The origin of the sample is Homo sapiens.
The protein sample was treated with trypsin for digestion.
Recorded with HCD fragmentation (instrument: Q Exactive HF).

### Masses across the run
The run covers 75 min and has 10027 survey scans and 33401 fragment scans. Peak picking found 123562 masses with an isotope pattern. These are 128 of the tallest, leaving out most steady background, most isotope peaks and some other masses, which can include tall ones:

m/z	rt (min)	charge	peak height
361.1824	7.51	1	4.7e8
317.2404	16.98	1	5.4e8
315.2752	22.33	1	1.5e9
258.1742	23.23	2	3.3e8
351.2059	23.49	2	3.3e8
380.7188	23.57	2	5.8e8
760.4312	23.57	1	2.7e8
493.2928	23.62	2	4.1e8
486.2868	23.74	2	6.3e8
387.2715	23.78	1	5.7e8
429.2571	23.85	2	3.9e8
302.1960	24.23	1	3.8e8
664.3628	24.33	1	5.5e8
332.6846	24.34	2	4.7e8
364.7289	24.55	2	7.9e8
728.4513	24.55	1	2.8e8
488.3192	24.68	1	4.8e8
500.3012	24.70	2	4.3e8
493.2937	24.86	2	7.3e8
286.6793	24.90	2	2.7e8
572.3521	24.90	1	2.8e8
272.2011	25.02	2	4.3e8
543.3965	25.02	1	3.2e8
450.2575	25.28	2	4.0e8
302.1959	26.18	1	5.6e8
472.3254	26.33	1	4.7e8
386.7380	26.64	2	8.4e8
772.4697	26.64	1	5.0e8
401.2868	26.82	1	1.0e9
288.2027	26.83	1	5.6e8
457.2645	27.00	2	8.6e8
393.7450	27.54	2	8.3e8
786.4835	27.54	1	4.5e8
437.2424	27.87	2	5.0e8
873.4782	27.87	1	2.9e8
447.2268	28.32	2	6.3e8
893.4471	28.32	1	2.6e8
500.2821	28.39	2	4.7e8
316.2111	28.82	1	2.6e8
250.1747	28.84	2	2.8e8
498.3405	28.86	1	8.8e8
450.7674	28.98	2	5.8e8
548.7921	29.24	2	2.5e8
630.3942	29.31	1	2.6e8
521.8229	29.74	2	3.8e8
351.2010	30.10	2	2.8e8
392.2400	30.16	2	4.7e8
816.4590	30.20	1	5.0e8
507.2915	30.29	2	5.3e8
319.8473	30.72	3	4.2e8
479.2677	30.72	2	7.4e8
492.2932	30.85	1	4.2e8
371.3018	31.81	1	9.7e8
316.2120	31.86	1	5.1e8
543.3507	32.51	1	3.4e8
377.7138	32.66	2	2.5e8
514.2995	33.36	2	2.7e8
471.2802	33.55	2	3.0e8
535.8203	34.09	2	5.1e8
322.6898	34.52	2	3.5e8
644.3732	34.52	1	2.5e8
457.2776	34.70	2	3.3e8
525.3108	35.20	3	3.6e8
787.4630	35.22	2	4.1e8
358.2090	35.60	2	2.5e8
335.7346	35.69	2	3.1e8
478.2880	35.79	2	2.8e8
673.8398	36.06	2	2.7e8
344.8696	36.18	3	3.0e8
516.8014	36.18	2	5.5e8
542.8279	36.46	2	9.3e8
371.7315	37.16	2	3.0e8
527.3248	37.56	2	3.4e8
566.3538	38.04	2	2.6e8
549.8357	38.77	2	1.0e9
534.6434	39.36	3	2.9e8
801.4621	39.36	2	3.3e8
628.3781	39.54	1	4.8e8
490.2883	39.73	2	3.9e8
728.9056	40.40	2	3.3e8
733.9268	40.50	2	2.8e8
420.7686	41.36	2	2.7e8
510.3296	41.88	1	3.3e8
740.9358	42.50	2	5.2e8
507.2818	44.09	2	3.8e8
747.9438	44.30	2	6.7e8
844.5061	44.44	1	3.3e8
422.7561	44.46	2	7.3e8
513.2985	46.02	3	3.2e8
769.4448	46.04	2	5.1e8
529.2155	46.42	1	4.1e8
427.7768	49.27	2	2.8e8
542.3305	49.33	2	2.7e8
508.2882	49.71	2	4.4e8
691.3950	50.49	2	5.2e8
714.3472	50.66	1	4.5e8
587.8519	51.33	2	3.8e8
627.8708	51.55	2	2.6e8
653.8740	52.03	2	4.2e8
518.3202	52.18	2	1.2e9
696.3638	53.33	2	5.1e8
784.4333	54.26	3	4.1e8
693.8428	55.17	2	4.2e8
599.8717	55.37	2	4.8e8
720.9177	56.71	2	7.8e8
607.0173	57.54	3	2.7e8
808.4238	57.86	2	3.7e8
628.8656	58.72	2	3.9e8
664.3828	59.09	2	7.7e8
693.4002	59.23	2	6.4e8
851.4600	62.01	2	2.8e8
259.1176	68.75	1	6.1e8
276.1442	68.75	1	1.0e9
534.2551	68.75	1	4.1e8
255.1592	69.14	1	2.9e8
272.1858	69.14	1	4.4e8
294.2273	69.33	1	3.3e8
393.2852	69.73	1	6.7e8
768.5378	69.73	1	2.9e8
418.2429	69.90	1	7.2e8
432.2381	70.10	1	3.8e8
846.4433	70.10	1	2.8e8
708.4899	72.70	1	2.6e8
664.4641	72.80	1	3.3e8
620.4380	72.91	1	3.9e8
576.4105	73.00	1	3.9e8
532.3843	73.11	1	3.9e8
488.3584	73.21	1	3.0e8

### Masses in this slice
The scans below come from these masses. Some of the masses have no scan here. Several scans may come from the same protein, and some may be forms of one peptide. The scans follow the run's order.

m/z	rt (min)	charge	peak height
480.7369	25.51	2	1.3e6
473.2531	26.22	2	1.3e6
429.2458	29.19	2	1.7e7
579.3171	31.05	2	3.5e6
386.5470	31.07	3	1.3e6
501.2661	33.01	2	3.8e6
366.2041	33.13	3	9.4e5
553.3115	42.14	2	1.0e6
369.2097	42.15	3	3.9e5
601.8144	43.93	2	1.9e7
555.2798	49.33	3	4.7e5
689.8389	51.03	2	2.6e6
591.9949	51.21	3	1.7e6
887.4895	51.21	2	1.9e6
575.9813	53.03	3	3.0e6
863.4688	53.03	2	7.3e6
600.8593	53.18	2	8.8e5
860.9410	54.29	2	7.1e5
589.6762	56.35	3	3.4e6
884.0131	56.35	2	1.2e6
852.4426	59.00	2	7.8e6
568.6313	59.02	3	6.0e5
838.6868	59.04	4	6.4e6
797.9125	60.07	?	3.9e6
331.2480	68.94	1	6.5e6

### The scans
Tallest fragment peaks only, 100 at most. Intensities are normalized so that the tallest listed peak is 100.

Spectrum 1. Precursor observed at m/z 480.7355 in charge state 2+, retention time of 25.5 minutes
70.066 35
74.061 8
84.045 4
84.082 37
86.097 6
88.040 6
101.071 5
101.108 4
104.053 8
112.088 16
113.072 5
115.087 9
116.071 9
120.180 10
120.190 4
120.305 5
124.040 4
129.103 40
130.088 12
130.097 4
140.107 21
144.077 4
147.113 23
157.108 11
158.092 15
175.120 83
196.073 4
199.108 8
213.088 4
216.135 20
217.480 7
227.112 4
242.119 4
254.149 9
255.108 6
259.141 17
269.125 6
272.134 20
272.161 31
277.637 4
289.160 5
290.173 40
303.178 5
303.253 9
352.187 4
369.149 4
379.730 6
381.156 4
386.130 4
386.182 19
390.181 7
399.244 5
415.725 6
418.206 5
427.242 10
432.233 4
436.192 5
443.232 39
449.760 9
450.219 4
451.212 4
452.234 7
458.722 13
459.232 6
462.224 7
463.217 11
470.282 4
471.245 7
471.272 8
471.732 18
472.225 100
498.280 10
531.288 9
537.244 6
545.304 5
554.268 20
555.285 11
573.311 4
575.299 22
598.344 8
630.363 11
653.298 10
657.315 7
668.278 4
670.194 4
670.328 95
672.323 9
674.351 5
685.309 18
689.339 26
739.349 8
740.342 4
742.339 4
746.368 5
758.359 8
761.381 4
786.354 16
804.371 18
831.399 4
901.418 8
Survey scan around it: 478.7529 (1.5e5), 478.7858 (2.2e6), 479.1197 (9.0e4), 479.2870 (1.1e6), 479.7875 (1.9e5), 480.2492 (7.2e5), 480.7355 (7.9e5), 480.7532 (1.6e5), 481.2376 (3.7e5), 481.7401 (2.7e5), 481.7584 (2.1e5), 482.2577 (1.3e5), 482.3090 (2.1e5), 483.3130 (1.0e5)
Peptide: RDNPAMTR (fairly high, 90%)
Matched peaks: 70.066 P immonium, 74.061 T immonium, 88.040 D immonium, 104.053 M immonium, 112.088 R-17 immonium, 157.108 y1-18, 158.092 y1-17, 175.120 y1, 242.119 b4(2+), 255.108 b2-17, 259.141 y2-17, 269.125 b5-17(2+), 272.134 b2, 277.637 b5(2+), 369.149 b3-17, 386.182 b3, 390.181 y3-17, 471.732 parent-18(2+), 472.225 parent-17(2+), 537.244 b5-17, 554.268 b5, 575.299 y5, 657.315 a6, 668.278 b6-17, 672.323 y6-17, 685.309 b6, 689.339 y6, 758.359 a7, 786.354 b7, 804.371 y7

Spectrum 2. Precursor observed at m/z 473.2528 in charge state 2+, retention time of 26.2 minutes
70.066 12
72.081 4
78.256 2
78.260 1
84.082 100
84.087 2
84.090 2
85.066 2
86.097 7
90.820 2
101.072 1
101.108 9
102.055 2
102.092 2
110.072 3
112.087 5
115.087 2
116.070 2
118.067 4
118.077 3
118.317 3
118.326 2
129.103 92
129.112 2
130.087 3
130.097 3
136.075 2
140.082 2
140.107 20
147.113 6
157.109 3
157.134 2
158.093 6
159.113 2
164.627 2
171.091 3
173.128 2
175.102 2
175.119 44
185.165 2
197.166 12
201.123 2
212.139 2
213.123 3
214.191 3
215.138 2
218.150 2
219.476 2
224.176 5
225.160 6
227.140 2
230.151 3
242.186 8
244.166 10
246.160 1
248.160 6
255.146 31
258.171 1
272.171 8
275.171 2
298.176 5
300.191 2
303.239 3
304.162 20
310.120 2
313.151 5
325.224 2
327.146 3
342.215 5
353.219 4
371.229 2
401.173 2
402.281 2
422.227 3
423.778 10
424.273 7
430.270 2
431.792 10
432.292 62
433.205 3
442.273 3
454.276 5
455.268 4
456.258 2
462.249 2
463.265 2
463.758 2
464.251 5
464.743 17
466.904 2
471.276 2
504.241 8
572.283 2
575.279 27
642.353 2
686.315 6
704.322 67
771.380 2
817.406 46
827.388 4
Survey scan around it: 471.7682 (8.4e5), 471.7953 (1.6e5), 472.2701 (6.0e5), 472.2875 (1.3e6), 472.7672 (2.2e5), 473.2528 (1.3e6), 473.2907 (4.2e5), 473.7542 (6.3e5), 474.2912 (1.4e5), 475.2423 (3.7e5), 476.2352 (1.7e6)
Peptide: KLEAAEER (high, 99%)
Matched peaks: 84.082 K-17 immonium, 86.097 L/I immonium, 101.108 a1, 102.055 E immonium, 112.087 R-17 immonium, 129.112 R immonium, 157.109 y1-18, 158.093 y1-17, 175.119 y1, 213.123 b4-17(2+), 214.191 a2, 224.176 b2-18, 225.160 b2-17, 242.186 b2, 304.162 y2, 353.219 b3-18, 371.229 b3, 433.205 y3, 464.251 parent-18(2+), 464.743 parent-17(2+), 504.241 y4, 575.279 y5, 642.353 b6, 686.315 y6-18, 704.322 y6, 817.406 y7

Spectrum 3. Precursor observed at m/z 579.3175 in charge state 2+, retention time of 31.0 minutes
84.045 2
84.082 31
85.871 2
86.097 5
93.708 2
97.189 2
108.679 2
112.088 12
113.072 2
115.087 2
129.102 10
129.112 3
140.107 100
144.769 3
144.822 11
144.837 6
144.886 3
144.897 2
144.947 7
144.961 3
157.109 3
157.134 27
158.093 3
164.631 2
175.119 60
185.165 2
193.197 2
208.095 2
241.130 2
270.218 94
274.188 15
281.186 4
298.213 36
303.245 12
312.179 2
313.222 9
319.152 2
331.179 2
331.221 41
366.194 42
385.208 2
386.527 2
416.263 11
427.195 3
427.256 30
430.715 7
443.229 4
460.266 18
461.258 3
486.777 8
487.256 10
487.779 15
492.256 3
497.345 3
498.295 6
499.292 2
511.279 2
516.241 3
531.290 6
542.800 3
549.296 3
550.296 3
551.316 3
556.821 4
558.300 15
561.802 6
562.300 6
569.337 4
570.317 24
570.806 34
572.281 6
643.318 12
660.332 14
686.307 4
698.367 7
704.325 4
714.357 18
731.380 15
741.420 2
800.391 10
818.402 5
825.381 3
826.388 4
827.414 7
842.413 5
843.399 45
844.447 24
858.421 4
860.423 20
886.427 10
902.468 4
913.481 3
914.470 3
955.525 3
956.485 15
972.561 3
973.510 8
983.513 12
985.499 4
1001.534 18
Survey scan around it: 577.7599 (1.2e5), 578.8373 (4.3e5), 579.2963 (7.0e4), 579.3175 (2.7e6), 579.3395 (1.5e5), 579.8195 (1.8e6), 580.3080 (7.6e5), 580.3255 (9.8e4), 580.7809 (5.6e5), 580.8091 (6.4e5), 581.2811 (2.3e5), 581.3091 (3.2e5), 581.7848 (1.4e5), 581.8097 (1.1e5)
Peptide: K[+56.0262]LEAAEERR (fairly high, 90%)
Matched peaks: 84.045 E-18 immonium, 86.097 L/I immonium, 112.088 R-17 immonium, 129.112 R immonium, 157.109 y1-18, 157.134 a1, 158.093 y1-17, 175.119 y1, 270.218 a2, 281.186 b2-17, 298.213 b2, 331.221 y2, 366.194 y6(2+), 385.208 int(LEAA), 427.256 b3, 430.715 y7(2+), 460.266 y3, 487.256 y8(2+), 492.256 b8(2+), 498.295 b4, 551.316 b5-18, 569.337 b5, 570.317 parent-18(2+), 570.806 parent-17(2+), 572.281 y4-17, 643.318 y5-17, 698.367 b6, 714.357 y6-17, 731.380 y6, 827.414 b7, 842.413 y7-18, 843.399 y7-17, 860.423 y7, 955.525 a8, 956.485 y8-17, 973.510 y8, 983.513 b8

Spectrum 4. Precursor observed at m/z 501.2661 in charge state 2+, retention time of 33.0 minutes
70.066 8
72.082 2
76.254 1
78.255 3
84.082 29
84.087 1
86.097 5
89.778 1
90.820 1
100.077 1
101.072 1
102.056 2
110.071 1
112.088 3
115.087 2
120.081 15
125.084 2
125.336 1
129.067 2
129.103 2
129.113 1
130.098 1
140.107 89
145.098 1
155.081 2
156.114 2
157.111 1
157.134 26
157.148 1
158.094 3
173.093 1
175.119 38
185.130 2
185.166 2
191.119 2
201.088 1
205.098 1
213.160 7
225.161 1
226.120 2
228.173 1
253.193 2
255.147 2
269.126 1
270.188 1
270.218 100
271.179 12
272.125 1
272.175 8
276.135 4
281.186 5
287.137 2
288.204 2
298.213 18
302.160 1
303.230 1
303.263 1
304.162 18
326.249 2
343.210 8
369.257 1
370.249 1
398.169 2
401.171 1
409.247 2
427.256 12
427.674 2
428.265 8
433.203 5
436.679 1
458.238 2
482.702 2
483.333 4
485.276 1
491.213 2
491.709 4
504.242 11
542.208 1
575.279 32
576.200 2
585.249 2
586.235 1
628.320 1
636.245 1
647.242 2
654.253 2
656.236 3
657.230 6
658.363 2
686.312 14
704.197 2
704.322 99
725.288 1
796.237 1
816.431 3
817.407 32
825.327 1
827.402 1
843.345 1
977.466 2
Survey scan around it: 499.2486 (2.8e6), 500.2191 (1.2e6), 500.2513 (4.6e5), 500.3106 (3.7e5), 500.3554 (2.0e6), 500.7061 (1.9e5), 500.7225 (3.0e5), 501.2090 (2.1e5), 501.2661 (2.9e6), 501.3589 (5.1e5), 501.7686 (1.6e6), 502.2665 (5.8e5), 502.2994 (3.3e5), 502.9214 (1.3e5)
Compared with scan 2, this peptide measures about 56.03 Da heavier. Shared peaks include that scan's y1, y2, y3, y4, y5, y6 and y7. Shifted by that mass: scan 2's b2 to 298.213, b3 to 427.256.
Peptide: K[+56.0262]LEAAEER (fairly high, 85%)
Matched peaks: 86.097 L/I immonium, 102.056 E immonium, 112.088 R-17 immonium, 129.113 R immonium, 157.134 a1, 158.094 y1-17, 173.093 int(EA-28), 175.119 y1, 201.088 int(EA), 270.218 a2, 272.125 int(EAA), 281.186 b2-17, 287.137 y2-17, 298.213 b2, 304.162 y2, 409.247 b3-18, 427.256 b3, 433.203 y3, 504.242 y4, 575.279 y5, 686.312 y6-18, 704.322 y6, 817.407 y7

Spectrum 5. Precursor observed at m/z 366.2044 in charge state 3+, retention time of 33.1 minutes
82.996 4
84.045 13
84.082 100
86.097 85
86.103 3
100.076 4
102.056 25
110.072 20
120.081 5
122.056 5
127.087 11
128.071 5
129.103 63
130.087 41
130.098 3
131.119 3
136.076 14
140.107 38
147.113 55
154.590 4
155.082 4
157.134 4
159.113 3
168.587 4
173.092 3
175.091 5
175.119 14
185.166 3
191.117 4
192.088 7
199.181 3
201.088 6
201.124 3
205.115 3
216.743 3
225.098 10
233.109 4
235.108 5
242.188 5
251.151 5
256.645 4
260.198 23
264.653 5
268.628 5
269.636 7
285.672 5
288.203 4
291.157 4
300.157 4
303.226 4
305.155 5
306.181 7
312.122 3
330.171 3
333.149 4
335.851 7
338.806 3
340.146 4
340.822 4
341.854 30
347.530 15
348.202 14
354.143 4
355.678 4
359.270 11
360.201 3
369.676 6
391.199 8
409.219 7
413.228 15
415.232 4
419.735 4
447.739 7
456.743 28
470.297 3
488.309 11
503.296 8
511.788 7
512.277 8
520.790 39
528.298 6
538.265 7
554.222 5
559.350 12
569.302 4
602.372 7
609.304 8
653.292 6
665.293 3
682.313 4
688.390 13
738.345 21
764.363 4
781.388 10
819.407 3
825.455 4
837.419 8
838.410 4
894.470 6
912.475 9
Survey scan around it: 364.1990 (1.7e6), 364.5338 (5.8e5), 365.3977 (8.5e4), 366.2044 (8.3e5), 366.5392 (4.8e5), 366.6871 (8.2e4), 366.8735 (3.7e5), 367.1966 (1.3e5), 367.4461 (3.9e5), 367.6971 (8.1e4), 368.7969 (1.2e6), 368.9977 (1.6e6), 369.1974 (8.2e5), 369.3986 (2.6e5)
Peptide: K[+56.0262]SHEAEVLK (medium, 70%); [+56.0262]-KSHEAEVLK (very low, 20%)
Too few site-determining ions to place the modification firmly.
Matched peaks, taking the likeliest candidate: 84.045 E-18 immonium, 84.082 K-17 immonium, 86.097 L/I immonium, 102.056 E immonium, 110.072 H immonium, 128.071 b2-17(2+), 129.103 y1-18, 130.087 y1-17, 147.113 y1, 157.134 a1, 205.115 b3(2+), 242.188 y2-18, 260.198 y2, 269.636 b4(2+), 300.157 int(AEV), 305.155 b5(2+), 354.143 int(SHE), 359.270 y3, 360.201 parent-18(3+), 369.676 b6(2+), 409.219 b3, 413.228 y7(2+), 447.739 y8-18(2+), 456.743 y8(2+), 470.297 y4-18, 488.309 y4, 538.265 b4, 559.350 y5, 609.304 b5, 688.390 y6, 738.345 b6, 819.407 b7-18, 825.455 y7, 837.419 b7, 894.470 y8-18, 912.475 y8

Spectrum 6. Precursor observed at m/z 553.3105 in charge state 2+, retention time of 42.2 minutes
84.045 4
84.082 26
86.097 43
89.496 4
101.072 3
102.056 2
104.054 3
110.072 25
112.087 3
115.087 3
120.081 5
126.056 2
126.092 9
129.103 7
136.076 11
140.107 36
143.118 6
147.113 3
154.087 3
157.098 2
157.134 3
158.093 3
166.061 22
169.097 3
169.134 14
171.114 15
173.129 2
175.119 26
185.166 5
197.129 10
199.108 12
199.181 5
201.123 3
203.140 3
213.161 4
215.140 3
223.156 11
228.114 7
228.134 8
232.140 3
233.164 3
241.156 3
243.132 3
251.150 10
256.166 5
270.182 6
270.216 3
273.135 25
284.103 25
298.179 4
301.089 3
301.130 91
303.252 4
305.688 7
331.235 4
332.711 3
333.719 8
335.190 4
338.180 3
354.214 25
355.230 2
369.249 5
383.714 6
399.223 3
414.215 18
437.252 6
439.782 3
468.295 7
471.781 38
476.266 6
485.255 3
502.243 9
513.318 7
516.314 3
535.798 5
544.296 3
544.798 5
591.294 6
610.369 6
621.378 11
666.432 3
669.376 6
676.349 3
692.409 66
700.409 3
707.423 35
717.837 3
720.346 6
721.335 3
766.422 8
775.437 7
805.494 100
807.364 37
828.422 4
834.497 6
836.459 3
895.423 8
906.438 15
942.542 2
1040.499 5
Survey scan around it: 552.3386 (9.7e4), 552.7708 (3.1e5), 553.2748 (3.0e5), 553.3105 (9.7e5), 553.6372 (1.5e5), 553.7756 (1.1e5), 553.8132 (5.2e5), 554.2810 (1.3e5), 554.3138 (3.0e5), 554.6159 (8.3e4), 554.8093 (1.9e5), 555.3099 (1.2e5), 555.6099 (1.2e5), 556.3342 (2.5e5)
Peptide: YHIAK[+56.0262]VYR (fairly high, 90%)
Matched peaks: 86.097 L/I immonium, 110.072 H immonium, 112.087 R-17 immonium, 136.076 Y immonium, 158.093 y1-17, 175.119 y1, 223.156 int(HI-28), 243.132 b4(2+), 251.150 int(HI), 256.166 int(AK[+56.0262]), 273.135 a2, 301.130 b2, 335.190 b5(2+), 338.180 y2, 369.249 int(IAK[+56.0262]), 414.215 b3, 437.252 y3, 471.781 y7(2+), 485.255 b4, 544.798 parent-17(2+), 621.378 y4, 669.376 b5, 692.409 y5, 805.494 y6

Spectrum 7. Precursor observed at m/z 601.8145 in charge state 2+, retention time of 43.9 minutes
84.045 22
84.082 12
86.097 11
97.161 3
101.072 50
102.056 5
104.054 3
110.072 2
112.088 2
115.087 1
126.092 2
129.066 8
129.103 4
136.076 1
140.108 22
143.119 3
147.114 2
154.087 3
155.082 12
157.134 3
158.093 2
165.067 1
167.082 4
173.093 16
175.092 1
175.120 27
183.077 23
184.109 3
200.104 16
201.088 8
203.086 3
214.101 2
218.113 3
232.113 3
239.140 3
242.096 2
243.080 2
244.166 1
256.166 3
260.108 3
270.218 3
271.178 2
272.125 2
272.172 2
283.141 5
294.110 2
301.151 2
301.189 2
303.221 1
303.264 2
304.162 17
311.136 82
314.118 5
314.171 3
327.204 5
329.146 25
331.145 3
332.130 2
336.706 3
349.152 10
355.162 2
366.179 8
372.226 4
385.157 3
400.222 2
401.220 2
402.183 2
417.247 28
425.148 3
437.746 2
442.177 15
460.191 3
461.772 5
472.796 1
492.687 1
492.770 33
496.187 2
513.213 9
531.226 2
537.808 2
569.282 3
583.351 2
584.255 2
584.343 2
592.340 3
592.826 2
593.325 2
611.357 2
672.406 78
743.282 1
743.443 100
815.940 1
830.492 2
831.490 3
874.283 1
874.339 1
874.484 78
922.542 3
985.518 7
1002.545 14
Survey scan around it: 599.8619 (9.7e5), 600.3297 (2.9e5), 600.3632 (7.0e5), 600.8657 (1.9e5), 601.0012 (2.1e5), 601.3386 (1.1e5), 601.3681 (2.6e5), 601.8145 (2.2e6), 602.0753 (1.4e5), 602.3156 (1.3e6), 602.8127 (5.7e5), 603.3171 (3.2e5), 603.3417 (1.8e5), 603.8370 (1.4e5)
Peptide: EAQMAAK[+56.0262]LER (fairly high, 90%)
Matched peaks: 84.045 E-18 immonium, 86.097 L/I immonium, 101.072 Q immonium, 102.056 a1, 104.054 M immonium, 112.088 R-17 immonium, 158.093 y1-17, 173.093 a2, 175.092 int(MA-28), 175.120 y1, 183.077 b2-18, 200.104 int(AQ), 201.088 b2, 203.086 int(MA), 232.113 int(QM-28), 256.166 int(AK[+56.0262]), 260.108 int(QM), 301.151 a3, 304.162 y2, 311.136 b3-18, 327.204 int(AAK[+56.0262]), 329.146 b3, 331.145 int(AQM), 336.706 y5(2+), 372.226 y6(2+), 400.222 y3-17, 402.183 int(AQMA), 417.247 y3, 437.746 y7(2+), 442.177 b4-18, 460.191 b4, 492.770 y8-18(2+), 513.213 b5-18, 531.226 b5, 584.255 b6-18, 584.343 y4-17, 672.406 y5, 743.443 y6, 874.484 y7, 985.518 y8-17, 1002.545 y8

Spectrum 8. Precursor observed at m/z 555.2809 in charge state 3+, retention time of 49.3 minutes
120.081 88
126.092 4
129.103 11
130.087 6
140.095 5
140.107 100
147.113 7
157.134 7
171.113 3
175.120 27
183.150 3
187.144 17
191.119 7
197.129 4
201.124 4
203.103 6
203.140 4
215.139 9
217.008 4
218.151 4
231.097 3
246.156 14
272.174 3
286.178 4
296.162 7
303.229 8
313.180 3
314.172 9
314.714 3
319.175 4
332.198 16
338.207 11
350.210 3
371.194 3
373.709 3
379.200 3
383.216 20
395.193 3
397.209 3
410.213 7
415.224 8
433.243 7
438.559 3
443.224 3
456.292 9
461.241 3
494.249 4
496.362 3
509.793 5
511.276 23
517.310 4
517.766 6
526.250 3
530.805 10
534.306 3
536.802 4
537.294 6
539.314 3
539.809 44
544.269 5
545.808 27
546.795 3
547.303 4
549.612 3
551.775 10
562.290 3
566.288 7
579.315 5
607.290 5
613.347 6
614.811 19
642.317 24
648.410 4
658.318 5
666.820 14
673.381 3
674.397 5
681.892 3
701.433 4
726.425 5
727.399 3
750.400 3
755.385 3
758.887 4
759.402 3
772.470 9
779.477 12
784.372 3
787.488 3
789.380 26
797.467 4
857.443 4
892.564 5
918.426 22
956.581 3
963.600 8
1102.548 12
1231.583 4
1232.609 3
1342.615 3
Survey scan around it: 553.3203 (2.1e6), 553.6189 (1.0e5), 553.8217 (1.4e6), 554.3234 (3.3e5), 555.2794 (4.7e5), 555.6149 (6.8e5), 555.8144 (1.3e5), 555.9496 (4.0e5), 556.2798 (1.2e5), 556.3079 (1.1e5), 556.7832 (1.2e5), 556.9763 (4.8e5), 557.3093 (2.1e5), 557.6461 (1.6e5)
Peptide: FK[+56.0262]TEK[+56.0262]EFMQHAR (fairly high, 90%)
Matched peaks: 120.081 F immonium, 175.120 y1, 246.156 y2, 332.198 b2, 373.709 b5(2+), 383.216 y3, 395.193 y6(2+), 433.243 b3, 461.241 int(K[+56.0262]EF), 494.249 y4-17, 511.276 y4, 544.269 b4-18, 549.612 parent-17(3+), 551.775 y8(2+), 562.290 b4, 607.290 y9-18(2+), 642.317 y5, 658.318 y10-17(2+), 666.820 y10(2+), 758.887 y11(2+), 789.380 y6, 857.443 b6-18, 918.426 y7, 1102.548 y8, 1231.583 y9

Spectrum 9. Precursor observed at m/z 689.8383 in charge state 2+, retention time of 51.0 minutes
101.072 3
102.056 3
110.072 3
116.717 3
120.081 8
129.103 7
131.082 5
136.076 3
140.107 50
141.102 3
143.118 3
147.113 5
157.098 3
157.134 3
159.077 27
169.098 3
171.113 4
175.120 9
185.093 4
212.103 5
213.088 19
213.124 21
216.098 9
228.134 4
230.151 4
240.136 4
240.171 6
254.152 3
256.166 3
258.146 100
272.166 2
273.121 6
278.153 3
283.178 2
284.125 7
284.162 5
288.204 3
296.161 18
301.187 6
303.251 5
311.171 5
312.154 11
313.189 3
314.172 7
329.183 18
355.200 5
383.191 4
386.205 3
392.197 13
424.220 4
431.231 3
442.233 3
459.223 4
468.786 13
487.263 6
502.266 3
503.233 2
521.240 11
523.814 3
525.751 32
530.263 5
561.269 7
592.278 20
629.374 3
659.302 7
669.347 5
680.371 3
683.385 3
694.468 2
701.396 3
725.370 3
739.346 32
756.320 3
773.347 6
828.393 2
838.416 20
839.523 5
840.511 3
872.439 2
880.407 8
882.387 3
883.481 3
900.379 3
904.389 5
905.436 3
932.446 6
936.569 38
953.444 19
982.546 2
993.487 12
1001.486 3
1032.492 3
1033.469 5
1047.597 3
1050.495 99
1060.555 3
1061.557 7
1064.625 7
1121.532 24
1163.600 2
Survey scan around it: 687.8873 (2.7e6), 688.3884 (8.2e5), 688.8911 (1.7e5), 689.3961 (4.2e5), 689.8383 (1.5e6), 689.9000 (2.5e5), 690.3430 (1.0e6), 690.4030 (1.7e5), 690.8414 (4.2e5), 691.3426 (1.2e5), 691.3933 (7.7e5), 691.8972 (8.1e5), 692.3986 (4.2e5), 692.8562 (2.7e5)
Peptide: TGVAPDVFAENMK (high, 99%)
Matched peaks: 102.056 E immonium, 120.081 F immonium, 129.103 y1-18, 131.082 a2, 141.102 int(AP-28), 143.118 int(VA-28), 147.113 y1, 157.098 int(GV), 159.077 b2, 169.098 int(AP), 171.113 int(VA), 185.093 int(PD-28), 213.088 int(PD), 228.134 int(GVA), 230.151 a3, 240.136 b3-18, 258.146 b3, 278.153 y2, 284.125 int(APD), 301.187 a4, 311.171 b4-18, 312.154 int(PDV), 329.183 b4, 383.191 int(VAPD), 392.197 y3, 459.223 int(PDVF), 503.233 y4-18, 521.240 y4, 525.751 y9(2+), 530.263 int(PDVFA), 561.269 y10(2+), 592.278 y5, 659.302 int(PDVFAE), 739.346 y6, 838.416 y7, 953.444 y8, 1032.492 y9-18, 1033.469 y9-17, 1050.495 y9, 1121.532 y10

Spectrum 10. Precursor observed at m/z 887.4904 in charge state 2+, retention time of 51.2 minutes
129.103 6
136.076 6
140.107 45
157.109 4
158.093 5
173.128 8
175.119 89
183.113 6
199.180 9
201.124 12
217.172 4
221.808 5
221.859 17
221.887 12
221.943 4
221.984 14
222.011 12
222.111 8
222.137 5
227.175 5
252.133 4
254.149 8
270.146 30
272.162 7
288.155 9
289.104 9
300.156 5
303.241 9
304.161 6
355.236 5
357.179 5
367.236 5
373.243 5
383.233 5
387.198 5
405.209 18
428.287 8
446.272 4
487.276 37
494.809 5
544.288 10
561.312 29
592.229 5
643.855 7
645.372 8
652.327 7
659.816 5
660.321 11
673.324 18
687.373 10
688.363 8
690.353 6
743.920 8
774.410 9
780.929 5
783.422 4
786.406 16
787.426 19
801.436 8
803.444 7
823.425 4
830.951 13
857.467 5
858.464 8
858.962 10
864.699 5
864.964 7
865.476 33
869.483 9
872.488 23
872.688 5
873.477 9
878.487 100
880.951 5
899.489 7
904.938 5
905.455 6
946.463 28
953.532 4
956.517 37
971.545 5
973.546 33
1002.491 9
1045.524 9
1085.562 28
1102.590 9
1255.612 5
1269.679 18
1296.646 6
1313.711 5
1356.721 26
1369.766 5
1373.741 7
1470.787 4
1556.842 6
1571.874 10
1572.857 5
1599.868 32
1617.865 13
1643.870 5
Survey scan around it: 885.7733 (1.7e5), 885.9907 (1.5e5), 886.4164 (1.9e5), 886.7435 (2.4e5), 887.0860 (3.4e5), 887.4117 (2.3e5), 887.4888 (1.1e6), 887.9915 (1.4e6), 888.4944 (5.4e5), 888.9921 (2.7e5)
Peptide: ISSLSK[+56.0262]EGLIERTER (fairly high, 90%)
Matched peaks: 157.109 y1-18, 158.093 y1-17, 173.128 a2, 175.119 y1, 183.113 b2-18, 199.180 int(LI-28), 201.124 b2, 227.175 int(LI), 254.149 int(SK[+56.0262]-18), 270.146 b3-18, 272.162 int(SK[+56.0262]), 288.155 b3, 300.156 int(EGL), 304.161 y2, 383.233 b4-18, 387.198 y3-18, 405.209 y3, 487.276 y8(2+), 544.288 y4-17, 561.312 y4, 643.855 y10(2+), 673.324 y5-17, 687.373 y11(2+), 690.353 y5, 743.920 y12(2+), 783.422 b7-18, 786.406 y6-17, 787.426 y13(2+), 801.436 b7, 803.444 y6, 830.951 y14(2+), 858.464 b8, 878.487 parent-18(2+), 899.489 y7-17, 953.532 b9-18, 956.517 y8-17, 971.545 b9, 973.546 y8, 1085.562 y9-17, 1102.590 y9, 1269.679 y10-17, 1356.721 y11-17, 1369.766 b12, 1373.741 y11, 1556.842 y13-17, 1571.874 a14, 1599.868 b14, 1643.870 y14-17

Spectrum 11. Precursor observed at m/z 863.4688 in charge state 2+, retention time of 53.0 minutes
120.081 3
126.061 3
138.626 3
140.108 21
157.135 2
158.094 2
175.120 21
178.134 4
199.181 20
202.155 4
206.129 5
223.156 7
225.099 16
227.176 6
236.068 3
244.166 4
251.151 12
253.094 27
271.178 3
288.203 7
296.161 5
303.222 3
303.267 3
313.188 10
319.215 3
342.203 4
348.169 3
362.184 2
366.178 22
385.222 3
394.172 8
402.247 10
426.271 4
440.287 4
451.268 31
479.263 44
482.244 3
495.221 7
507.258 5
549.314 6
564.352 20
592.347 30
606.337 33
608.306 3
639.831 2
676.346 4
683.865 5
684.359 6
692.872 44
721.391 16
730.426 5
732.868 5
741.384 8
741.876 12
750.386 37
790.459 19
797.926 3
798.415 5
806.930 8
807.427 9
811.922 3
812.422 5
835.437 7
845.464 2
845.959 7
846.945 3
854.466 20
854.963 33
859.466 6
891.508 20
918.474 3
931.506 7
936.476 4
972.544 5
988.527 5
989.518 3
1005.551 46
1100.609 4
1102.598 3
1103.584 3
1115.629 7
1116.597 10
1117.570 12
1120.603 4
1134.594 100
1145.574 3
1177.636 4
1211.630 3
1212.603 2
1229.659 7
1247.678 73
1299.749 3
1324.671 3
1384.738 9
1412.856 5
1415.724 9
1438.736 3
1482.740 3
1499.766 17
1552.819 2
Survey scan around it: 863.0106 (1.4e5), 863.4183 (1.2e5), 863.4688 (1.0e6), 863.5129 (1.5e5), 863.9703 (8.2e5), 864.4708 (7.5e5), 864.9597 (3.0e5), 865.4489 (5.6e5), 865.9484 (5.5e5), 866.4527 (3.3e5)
Peptide: LIDHLENTK[+56.0262]GFNLR (fairly high, 90%)
Matched peaks: 120.081 F immonium, 158.094 y1-17, 175.120 y1, 199.181 a2, 223.156 int(HL-28), 225.099 int(DH-28), 227.176 b2, 251.151 int(HL), 253.094 int(DH), 271.178 y2-17, 288.203 y2, 342.203 b3, 366.178 int(IDH), 385.222 y3-17, 402.247 y3, 451.268 a4, 479.263 b4, 495.221 int(DHLE), 549.314 y4, 564.352 a5, 592.347 b5, 606.337 y5, 683.865 y11-18(2+), 684.359 y11-17(2+), 692.872 y11(2+), 721.391 b6, 741.384 y12-18(2+), 741.876 y12-17(2+), 750.386 y12(2+), 790.459 y6, 797.926 y13-18(2+), 798.415 y13-17(2+), 806.930 y13(2+), 807.427 y13(2+) M+1, 835.437 b7, 854.466 parent-18(2+), 854.963 parent-17(2+), 891.508 y7, 918.474 b8-18, 936.476 b8, 988.527 y8-17, 1005.551 y8, 1102.598 b9-18, 1103.584 b9-17, 1117.570 y9-17, 1120.603 b9, 1134.594 y9, 1177.636 b10, 1229.659 y10-18, 1247.678 y10, 1384.738 y11, 1438.736 b12, 1482.740 y12-17, 1499.766 y12

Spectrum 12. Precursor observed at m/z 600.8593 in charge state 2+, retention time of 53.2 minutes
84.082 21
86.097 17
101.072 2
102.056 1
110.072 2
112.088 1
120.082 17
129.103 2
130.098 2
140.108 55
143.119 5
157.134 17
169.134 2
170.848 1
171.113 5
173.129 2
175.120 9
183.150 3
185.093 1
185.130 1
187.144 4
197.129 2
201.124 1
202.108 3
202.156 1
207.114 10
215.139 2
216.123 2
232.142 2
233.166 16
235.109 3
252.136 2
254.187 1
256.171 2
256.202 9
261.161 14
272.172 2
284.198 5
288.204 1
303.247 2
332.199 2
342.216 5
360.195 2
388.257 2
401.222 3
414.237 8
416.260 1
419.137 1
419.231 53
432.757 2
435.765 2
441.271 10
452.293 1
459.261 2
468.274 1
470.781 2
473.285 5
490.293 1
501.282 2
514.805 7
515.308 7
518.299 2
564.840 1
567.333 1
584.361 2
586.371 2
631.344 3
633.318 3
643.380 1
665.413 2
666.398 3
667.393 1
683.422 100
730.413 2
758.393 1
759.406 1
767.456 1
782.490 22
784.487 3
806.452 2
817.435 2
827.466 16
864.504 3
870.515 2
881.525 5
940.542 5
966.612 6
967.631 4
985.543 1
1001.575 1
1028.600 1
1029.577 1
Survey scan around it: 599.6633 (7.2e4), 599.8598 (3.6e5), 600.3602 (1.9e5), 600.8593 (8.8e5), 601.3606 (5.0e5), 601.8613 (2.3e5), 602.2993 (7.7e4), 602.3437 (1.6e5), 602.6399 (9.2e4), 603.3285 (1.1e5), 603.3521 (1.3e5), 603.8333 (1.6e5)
Peptide: SFK[+56.0262]VPLGK[+56.0262]GR (fairly high, 90%)
Matched peaks: 86.097 L/I immonium, 112.088 R-17 immonium, 120.082 F immonium, 143.119 int(LG-28), 169.134 int(VP-28), 171.113 int(LG), 175.120 y1, 197.129 int(VP), 207.114 a2, 232.142 y2, 235.109 b2, 256.202 int(K[+56.0262]V-28), 284.198 int(K[+56.0262]V), 332.199 int(FK[+56.0262]), 342.216 y6(2+), 401.222 b3-18, 416.260 y3, 419.231 b3, 473.285 y4, 518.299 b4, 586.371 y5, 666.398 y6-17, 683.422 y6, 782.490 y7, 966.612 y8

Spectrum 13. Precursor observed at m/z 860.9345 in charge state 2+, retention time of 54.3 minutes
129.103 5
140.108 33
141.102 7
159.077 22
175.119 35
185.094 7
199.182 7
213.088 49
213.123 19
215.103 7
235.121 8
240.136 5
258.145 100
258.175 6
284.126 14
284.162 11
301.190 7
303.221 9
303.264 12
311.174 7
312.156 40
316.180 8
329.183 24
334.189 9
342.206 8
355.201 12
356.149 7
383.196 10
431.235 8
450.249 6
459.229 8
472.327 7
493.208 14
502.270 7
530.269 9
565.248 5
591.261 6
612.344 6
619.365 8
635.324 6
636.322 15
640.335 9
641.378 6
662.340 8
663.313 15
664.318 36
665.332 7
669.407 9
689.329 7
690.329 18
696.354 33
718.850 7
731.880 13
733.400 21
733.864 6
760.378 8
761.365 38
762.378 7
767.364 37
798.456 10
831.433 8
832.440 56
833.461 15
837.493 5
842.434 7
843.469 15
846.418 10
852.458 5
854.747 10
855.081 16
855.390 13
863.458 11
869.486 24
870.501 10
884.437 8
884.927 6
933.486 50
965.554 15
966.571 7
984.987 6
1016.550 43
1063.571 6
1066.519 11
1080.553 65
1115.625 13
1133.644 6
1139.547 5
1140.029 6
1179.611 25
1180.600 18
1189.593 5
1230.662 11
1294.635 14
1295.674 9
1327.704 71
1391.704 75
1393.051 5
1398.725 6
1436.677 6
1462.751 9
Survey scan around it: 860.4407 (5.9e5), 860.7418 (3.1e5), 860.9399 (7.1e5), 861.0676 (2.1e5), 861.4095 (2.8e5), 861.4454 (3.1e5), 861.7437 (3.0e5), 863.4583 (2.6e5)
Peptide: TGVAPDVFAENM[+15.9949]K[+56.0262]LR via the M+1 peak (fairly high, 90%)
Matched peaks: 159.077 b2, 175.119 y1, 240.136 b3-18, 258.145 b3, 284.126 int(APD), 301.190 a4, 311.174 b4-18, 312.156 int(PDV), 329.183 b4, 383.196 int(VAPD), 472.327 y3, 619.365 y4, 640.335 b7, 669.407 y5-64, 696.354 y11(2+), 731.880 y12(2+), 733.400 y5, 869.486 y7-64, 933.486 y7, 1016.550 y8-64, 1080.553 y8, 1115.625 y9-64, 1179.611 y9, 1294.635 y10, 1327.704 y11-64, 1391.704 y11, 1462.751 y12

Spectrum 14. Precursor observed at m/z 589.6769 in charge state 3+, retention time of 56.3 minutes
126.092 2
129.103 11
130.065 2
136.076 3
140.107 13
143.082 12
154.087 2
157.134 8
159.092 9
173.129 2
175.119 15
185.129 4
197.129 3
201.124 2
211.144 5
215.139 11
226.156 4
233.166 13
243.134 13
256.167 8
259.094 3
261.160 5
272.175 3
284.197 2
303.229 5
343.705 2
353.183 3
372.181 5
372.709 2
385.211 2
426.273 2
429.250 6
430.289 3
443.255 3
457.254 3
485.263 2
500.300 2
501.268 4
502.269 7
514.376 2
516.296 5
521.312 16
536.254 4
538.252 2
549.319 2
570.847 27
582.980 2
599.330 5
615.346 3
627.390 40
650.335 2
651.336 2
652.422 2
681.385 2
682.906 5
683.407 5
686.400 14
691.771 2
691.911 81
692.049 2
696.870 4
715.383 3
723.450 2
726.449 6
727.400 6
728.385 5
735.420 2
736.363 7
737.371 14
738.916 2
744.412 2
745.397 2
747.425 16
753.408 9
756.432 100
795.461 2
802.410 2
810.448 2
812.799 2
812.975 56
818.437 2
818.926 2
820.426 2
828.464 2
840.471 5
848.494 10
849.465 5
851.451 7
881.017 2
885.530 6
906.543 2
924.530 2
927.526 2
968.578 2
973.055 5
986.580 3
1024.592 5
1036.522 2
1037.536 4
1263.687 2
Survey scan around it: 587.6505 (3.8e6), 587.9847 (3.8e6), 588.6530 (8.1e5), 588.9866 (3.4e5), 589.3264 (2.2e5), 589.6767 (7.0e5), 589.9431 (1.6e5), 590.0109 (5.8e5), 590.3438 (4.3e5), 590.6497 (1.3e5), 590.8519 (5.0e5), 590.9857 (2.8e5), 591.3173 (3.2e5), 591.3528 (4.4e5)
Peptide: AALEELVK[+56.0262]LQGERVR (fairly high, 90%)
Matched peaks: 143.082 b2, 157.134 int(AL-28), 175.119 y1, 185.129 int(AL), 215.139 int(LE-28), 243.134 int(LE), 256.167 b3, 259.094 int(EE), 284.197 int(VK[+56.0262]), 372.709 y6(2+), 385.211 b4, 426.273 int(K[+56.0262]LQ), 429.250 y7(2+), 430.289 y3, 485.263 int(LEEL), 521.312 y8(2+), 570.847 y9(2+), 599.330 y5-17, 627.390 y10(2+), 682.906 y11-18(2+), 683.407 y11-18(2+) M+1, 691.911 y11(2+), 744.412 y6, 747.425 b13(2+), 756.432 y12(2+), 812.975 y13(2+), 840.471 y7-17, 848.494 y14(2+), 1024.592 y8-17

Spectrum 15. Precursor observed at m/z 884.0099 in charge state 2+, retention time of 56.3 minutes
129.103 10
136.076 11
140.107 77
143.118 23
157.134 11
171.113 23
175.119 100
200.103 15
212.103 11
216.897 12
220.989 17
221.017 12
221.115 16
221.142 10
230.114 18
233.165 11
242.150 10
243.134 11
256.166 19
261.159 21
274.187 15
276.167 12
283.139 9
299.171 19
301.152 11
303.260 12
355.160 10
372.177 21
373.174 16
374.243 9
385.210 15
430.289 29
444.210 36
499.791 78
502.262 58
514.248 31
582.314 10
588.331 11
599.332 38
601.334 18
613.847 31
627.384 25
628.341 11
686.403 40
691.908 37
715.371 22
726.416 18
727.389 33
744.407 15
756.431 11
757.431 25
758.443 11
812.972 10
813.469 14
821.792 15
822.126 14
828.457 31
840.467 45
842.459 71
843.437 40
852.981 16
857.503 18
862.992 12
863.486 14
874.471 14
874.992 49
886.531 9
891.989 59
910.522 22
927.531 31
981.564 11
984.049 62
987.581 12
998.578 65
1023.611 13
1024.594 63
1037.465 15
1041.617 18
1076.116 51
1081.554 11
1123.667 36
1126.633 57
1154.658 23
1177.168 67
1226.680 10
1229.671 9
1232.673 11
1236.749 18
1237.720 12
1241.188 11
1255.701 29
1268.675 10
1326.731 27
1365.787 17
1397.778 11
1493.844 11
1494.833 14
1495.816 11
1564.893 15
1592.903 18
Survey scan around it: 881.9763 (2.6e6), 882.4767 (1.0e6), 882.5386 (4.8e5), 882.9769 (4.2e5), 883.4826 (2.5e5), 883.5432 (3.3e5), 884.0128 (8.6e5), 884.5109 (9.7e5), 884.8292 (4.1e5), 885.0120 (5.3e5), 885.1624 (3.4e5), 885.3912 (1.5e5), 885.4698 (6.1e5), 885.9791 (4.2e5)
The same neutral mass as scan 14, in a different charge state and at about the same time. The peaks in common include that scan's b4, y1, y3, y6, y10(2+), y11(2+), y12(2+) and y13(2+).
Peptide: AALEELVK[+56.0262]LQGERVR (fairly high, 90%)
Matched peaks: 175.119 y1, 256.166 b3, 274.187 y2, 299.171 int(LQG), 372.177 int(LEE), 385.210 b4, 430.289 y3, 514.248 b5, 599.332 y5-17, 627.384 y10(2+), 691.908 y11(2+), 727.389 y6-17, 744.407 y6, 756.431 y12(2+), 812.972 y13(2+), 813.469 y13(2+) M+1, 840.467 y7-17, 857.503 y7, 874.992 parent-18(2+), 910.522 b8, 1023.611 b9, 1024.594 y8-17, 1041.617 y8, 1123.667 y9-17, 1236.749 y10-17, 1365.787 y11-17, 1493.844 b13, 1494.833 y12-17, 1592.903 b14

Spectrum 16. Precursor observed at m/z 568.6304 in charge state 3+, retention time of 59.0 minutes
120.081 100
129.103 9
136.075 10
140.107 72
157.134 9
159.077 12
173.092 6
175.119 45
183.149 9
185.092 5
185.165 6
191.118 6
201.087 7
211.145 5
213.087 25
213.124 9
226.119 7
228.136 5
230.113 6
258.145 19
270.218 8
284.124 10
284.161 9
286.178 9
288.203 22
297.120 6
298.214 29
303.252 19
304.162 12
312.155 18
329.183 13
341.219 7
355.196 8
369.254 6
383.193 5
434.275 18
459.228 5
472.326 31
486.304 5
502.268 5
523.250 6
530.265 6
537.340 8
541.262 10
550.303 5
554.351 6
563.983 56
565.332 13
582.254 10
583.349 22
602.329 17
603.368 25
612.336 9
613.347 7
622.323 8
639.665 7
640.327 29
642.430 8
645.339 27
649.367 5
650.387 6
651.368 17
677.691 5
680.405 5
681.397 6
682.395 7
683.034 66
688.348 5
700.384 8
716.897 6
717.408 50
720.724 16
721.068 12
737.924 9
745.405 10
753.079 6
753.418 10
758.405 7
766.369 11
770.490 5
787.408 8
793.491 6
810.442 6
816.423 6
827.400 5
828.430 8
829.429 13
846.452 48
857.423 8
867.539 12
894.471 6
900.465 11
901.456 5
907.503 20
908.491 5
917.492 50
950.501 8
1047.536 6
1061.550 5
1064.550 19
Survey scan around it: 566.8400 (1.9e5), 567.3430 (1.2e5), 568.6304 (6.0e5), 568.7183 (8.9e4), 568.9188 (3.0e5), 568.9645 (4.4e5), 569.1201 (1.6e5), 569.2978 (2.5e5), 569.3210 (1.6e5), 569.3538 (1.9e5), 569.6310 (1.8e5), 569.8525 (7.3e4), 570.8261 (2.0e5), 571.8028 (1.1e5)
Relative to scan 9, this peptide measures about 325.21 Da heavier. The peaks in common include that scan's b2, b3 and b4. Moved by the same mass: that scan's y1 to 472.326 (y3 here), y2 to 603.368 (y4 here), y3 to 717.408 (y5 here), y4 to 846.452 (y6 here), y5 to 917.492 (y7 here).
Peptide: TGVAPDVFAENMK[+56.0262]LR (fairly high, 90%)
Matched peaks: 120.081 F immonium, 159.077 b2, 175.119 y1, 228.136 int(GVA), 258.145 b3, 284.124 int(APD), 288.203 y2, 312.155 int(PDV), 329.183 b4, 383.193 int(VAPD), 472.326 y3, 523.250 b6-18, 530.265 int(PDVFA), 541.262 b6, 603.368 y4, 612.336 a7, 622.323 b7-18, 640.327 b7, 700.384 y5-17, 717.408 y5, 829.429 y6-17, 846.452 y6, 900.465 y7-17, 917.492 y7, 1047.536 y8-17, 1064.550 y8

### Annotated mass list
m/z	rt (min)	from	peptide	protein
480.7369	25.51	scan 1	RDNPAMTR	HARS1
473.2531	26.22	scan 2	KLEAAEER	STMN1 (or a close relative)
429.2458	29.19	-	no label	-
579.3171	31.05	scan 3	K[+56.0262]LEAAEERR	STMN1 (or a close relative)
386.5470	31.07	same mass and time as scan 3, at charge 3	K[+56.0262]LEAAEERR	STMN1 (or a close relative)
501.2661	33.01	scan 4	K[+56.0262]LEAAEER	STMN1 (or a close relative)
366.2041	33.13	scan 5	K[+56.0262]SHEAEVLK (site uncertain)	STMN1
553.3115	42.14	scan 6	YHIAK[+56.0262]VYR	HARS1
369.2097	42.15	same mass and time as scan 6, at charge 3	YHIAK[+56.0262]VYR	HARS1
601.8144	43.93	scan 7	EAQMAAK[+56.0262]LER	STMN1
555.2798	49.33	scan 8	FK[+56.0262]TEK[+56.0262]EFMQHAR	MRPL45
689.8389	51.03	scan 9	TGVAPDVFAENMK	HMGCS1
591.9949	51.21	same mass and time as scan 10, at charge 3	ISSLSK[+56.0262]EGLIERTER	MRPL45
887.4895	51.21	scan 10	ISSLSK[+56.0262]EGLIERTER	MRPL45
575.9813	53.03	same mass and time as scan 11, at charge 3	LIDHLENTK[+56.0262]GFNLR	DDX47
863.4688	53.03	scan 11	LIDHLENTK[+56.0262]GFNLR	DDX47
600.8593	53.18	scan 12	SFK[+56.0262]VPLGK[+56.0262]GR	HMCES
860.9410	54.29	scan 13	TGVAPDVFAENM[+15.9949]K[+56.0262]LR via the M+1 peak	HMGCS1
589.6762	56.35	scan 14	AALEELVK[+56.0262]LQGERVR	HARS1
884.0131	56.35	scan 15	AALEELVK[+56.0262]LQGERVR	HARS1
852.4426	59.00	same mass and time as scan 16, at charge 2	TGVAPDVFAENMK[+56.0262]LR	HMGCS1
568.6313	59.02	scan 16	TGVAPDVFAENMK[+56.0262]LR	HMGCS1
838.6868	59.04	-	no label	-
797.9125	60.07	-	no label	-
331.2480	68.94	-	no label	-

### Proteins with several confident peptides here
- Scans 1, 6, 14 and 15: 3 peptides of Histidine--tRNA ligase, cytoplasmic (HARS1, P12081). These scans cover residues 5-19 and 150-165 of its 509 residues.
- Scans 2, 3, 4, 5 and 7: 4 peptides of Stathmin (STMN1, P16949). These scans cover residues 53-70 and 113-122 of its 149 residues. 2 of the peptides could also come from a close relative.
- Scans 8 and 10: 2 peptides of Large ribosomal subunit protein mL45 (MRPL45, Q9BRJ2). These scans cover residues 50-61 and 97-111 of its 306 residues.
- Scans 9, 13 and 16: 2 peptides of Hydroxymethylglutaryl-CoA synthase, cytoplasmic (HMGCS1, Q01581). These scans cover residues 416-430 of its 520 residues.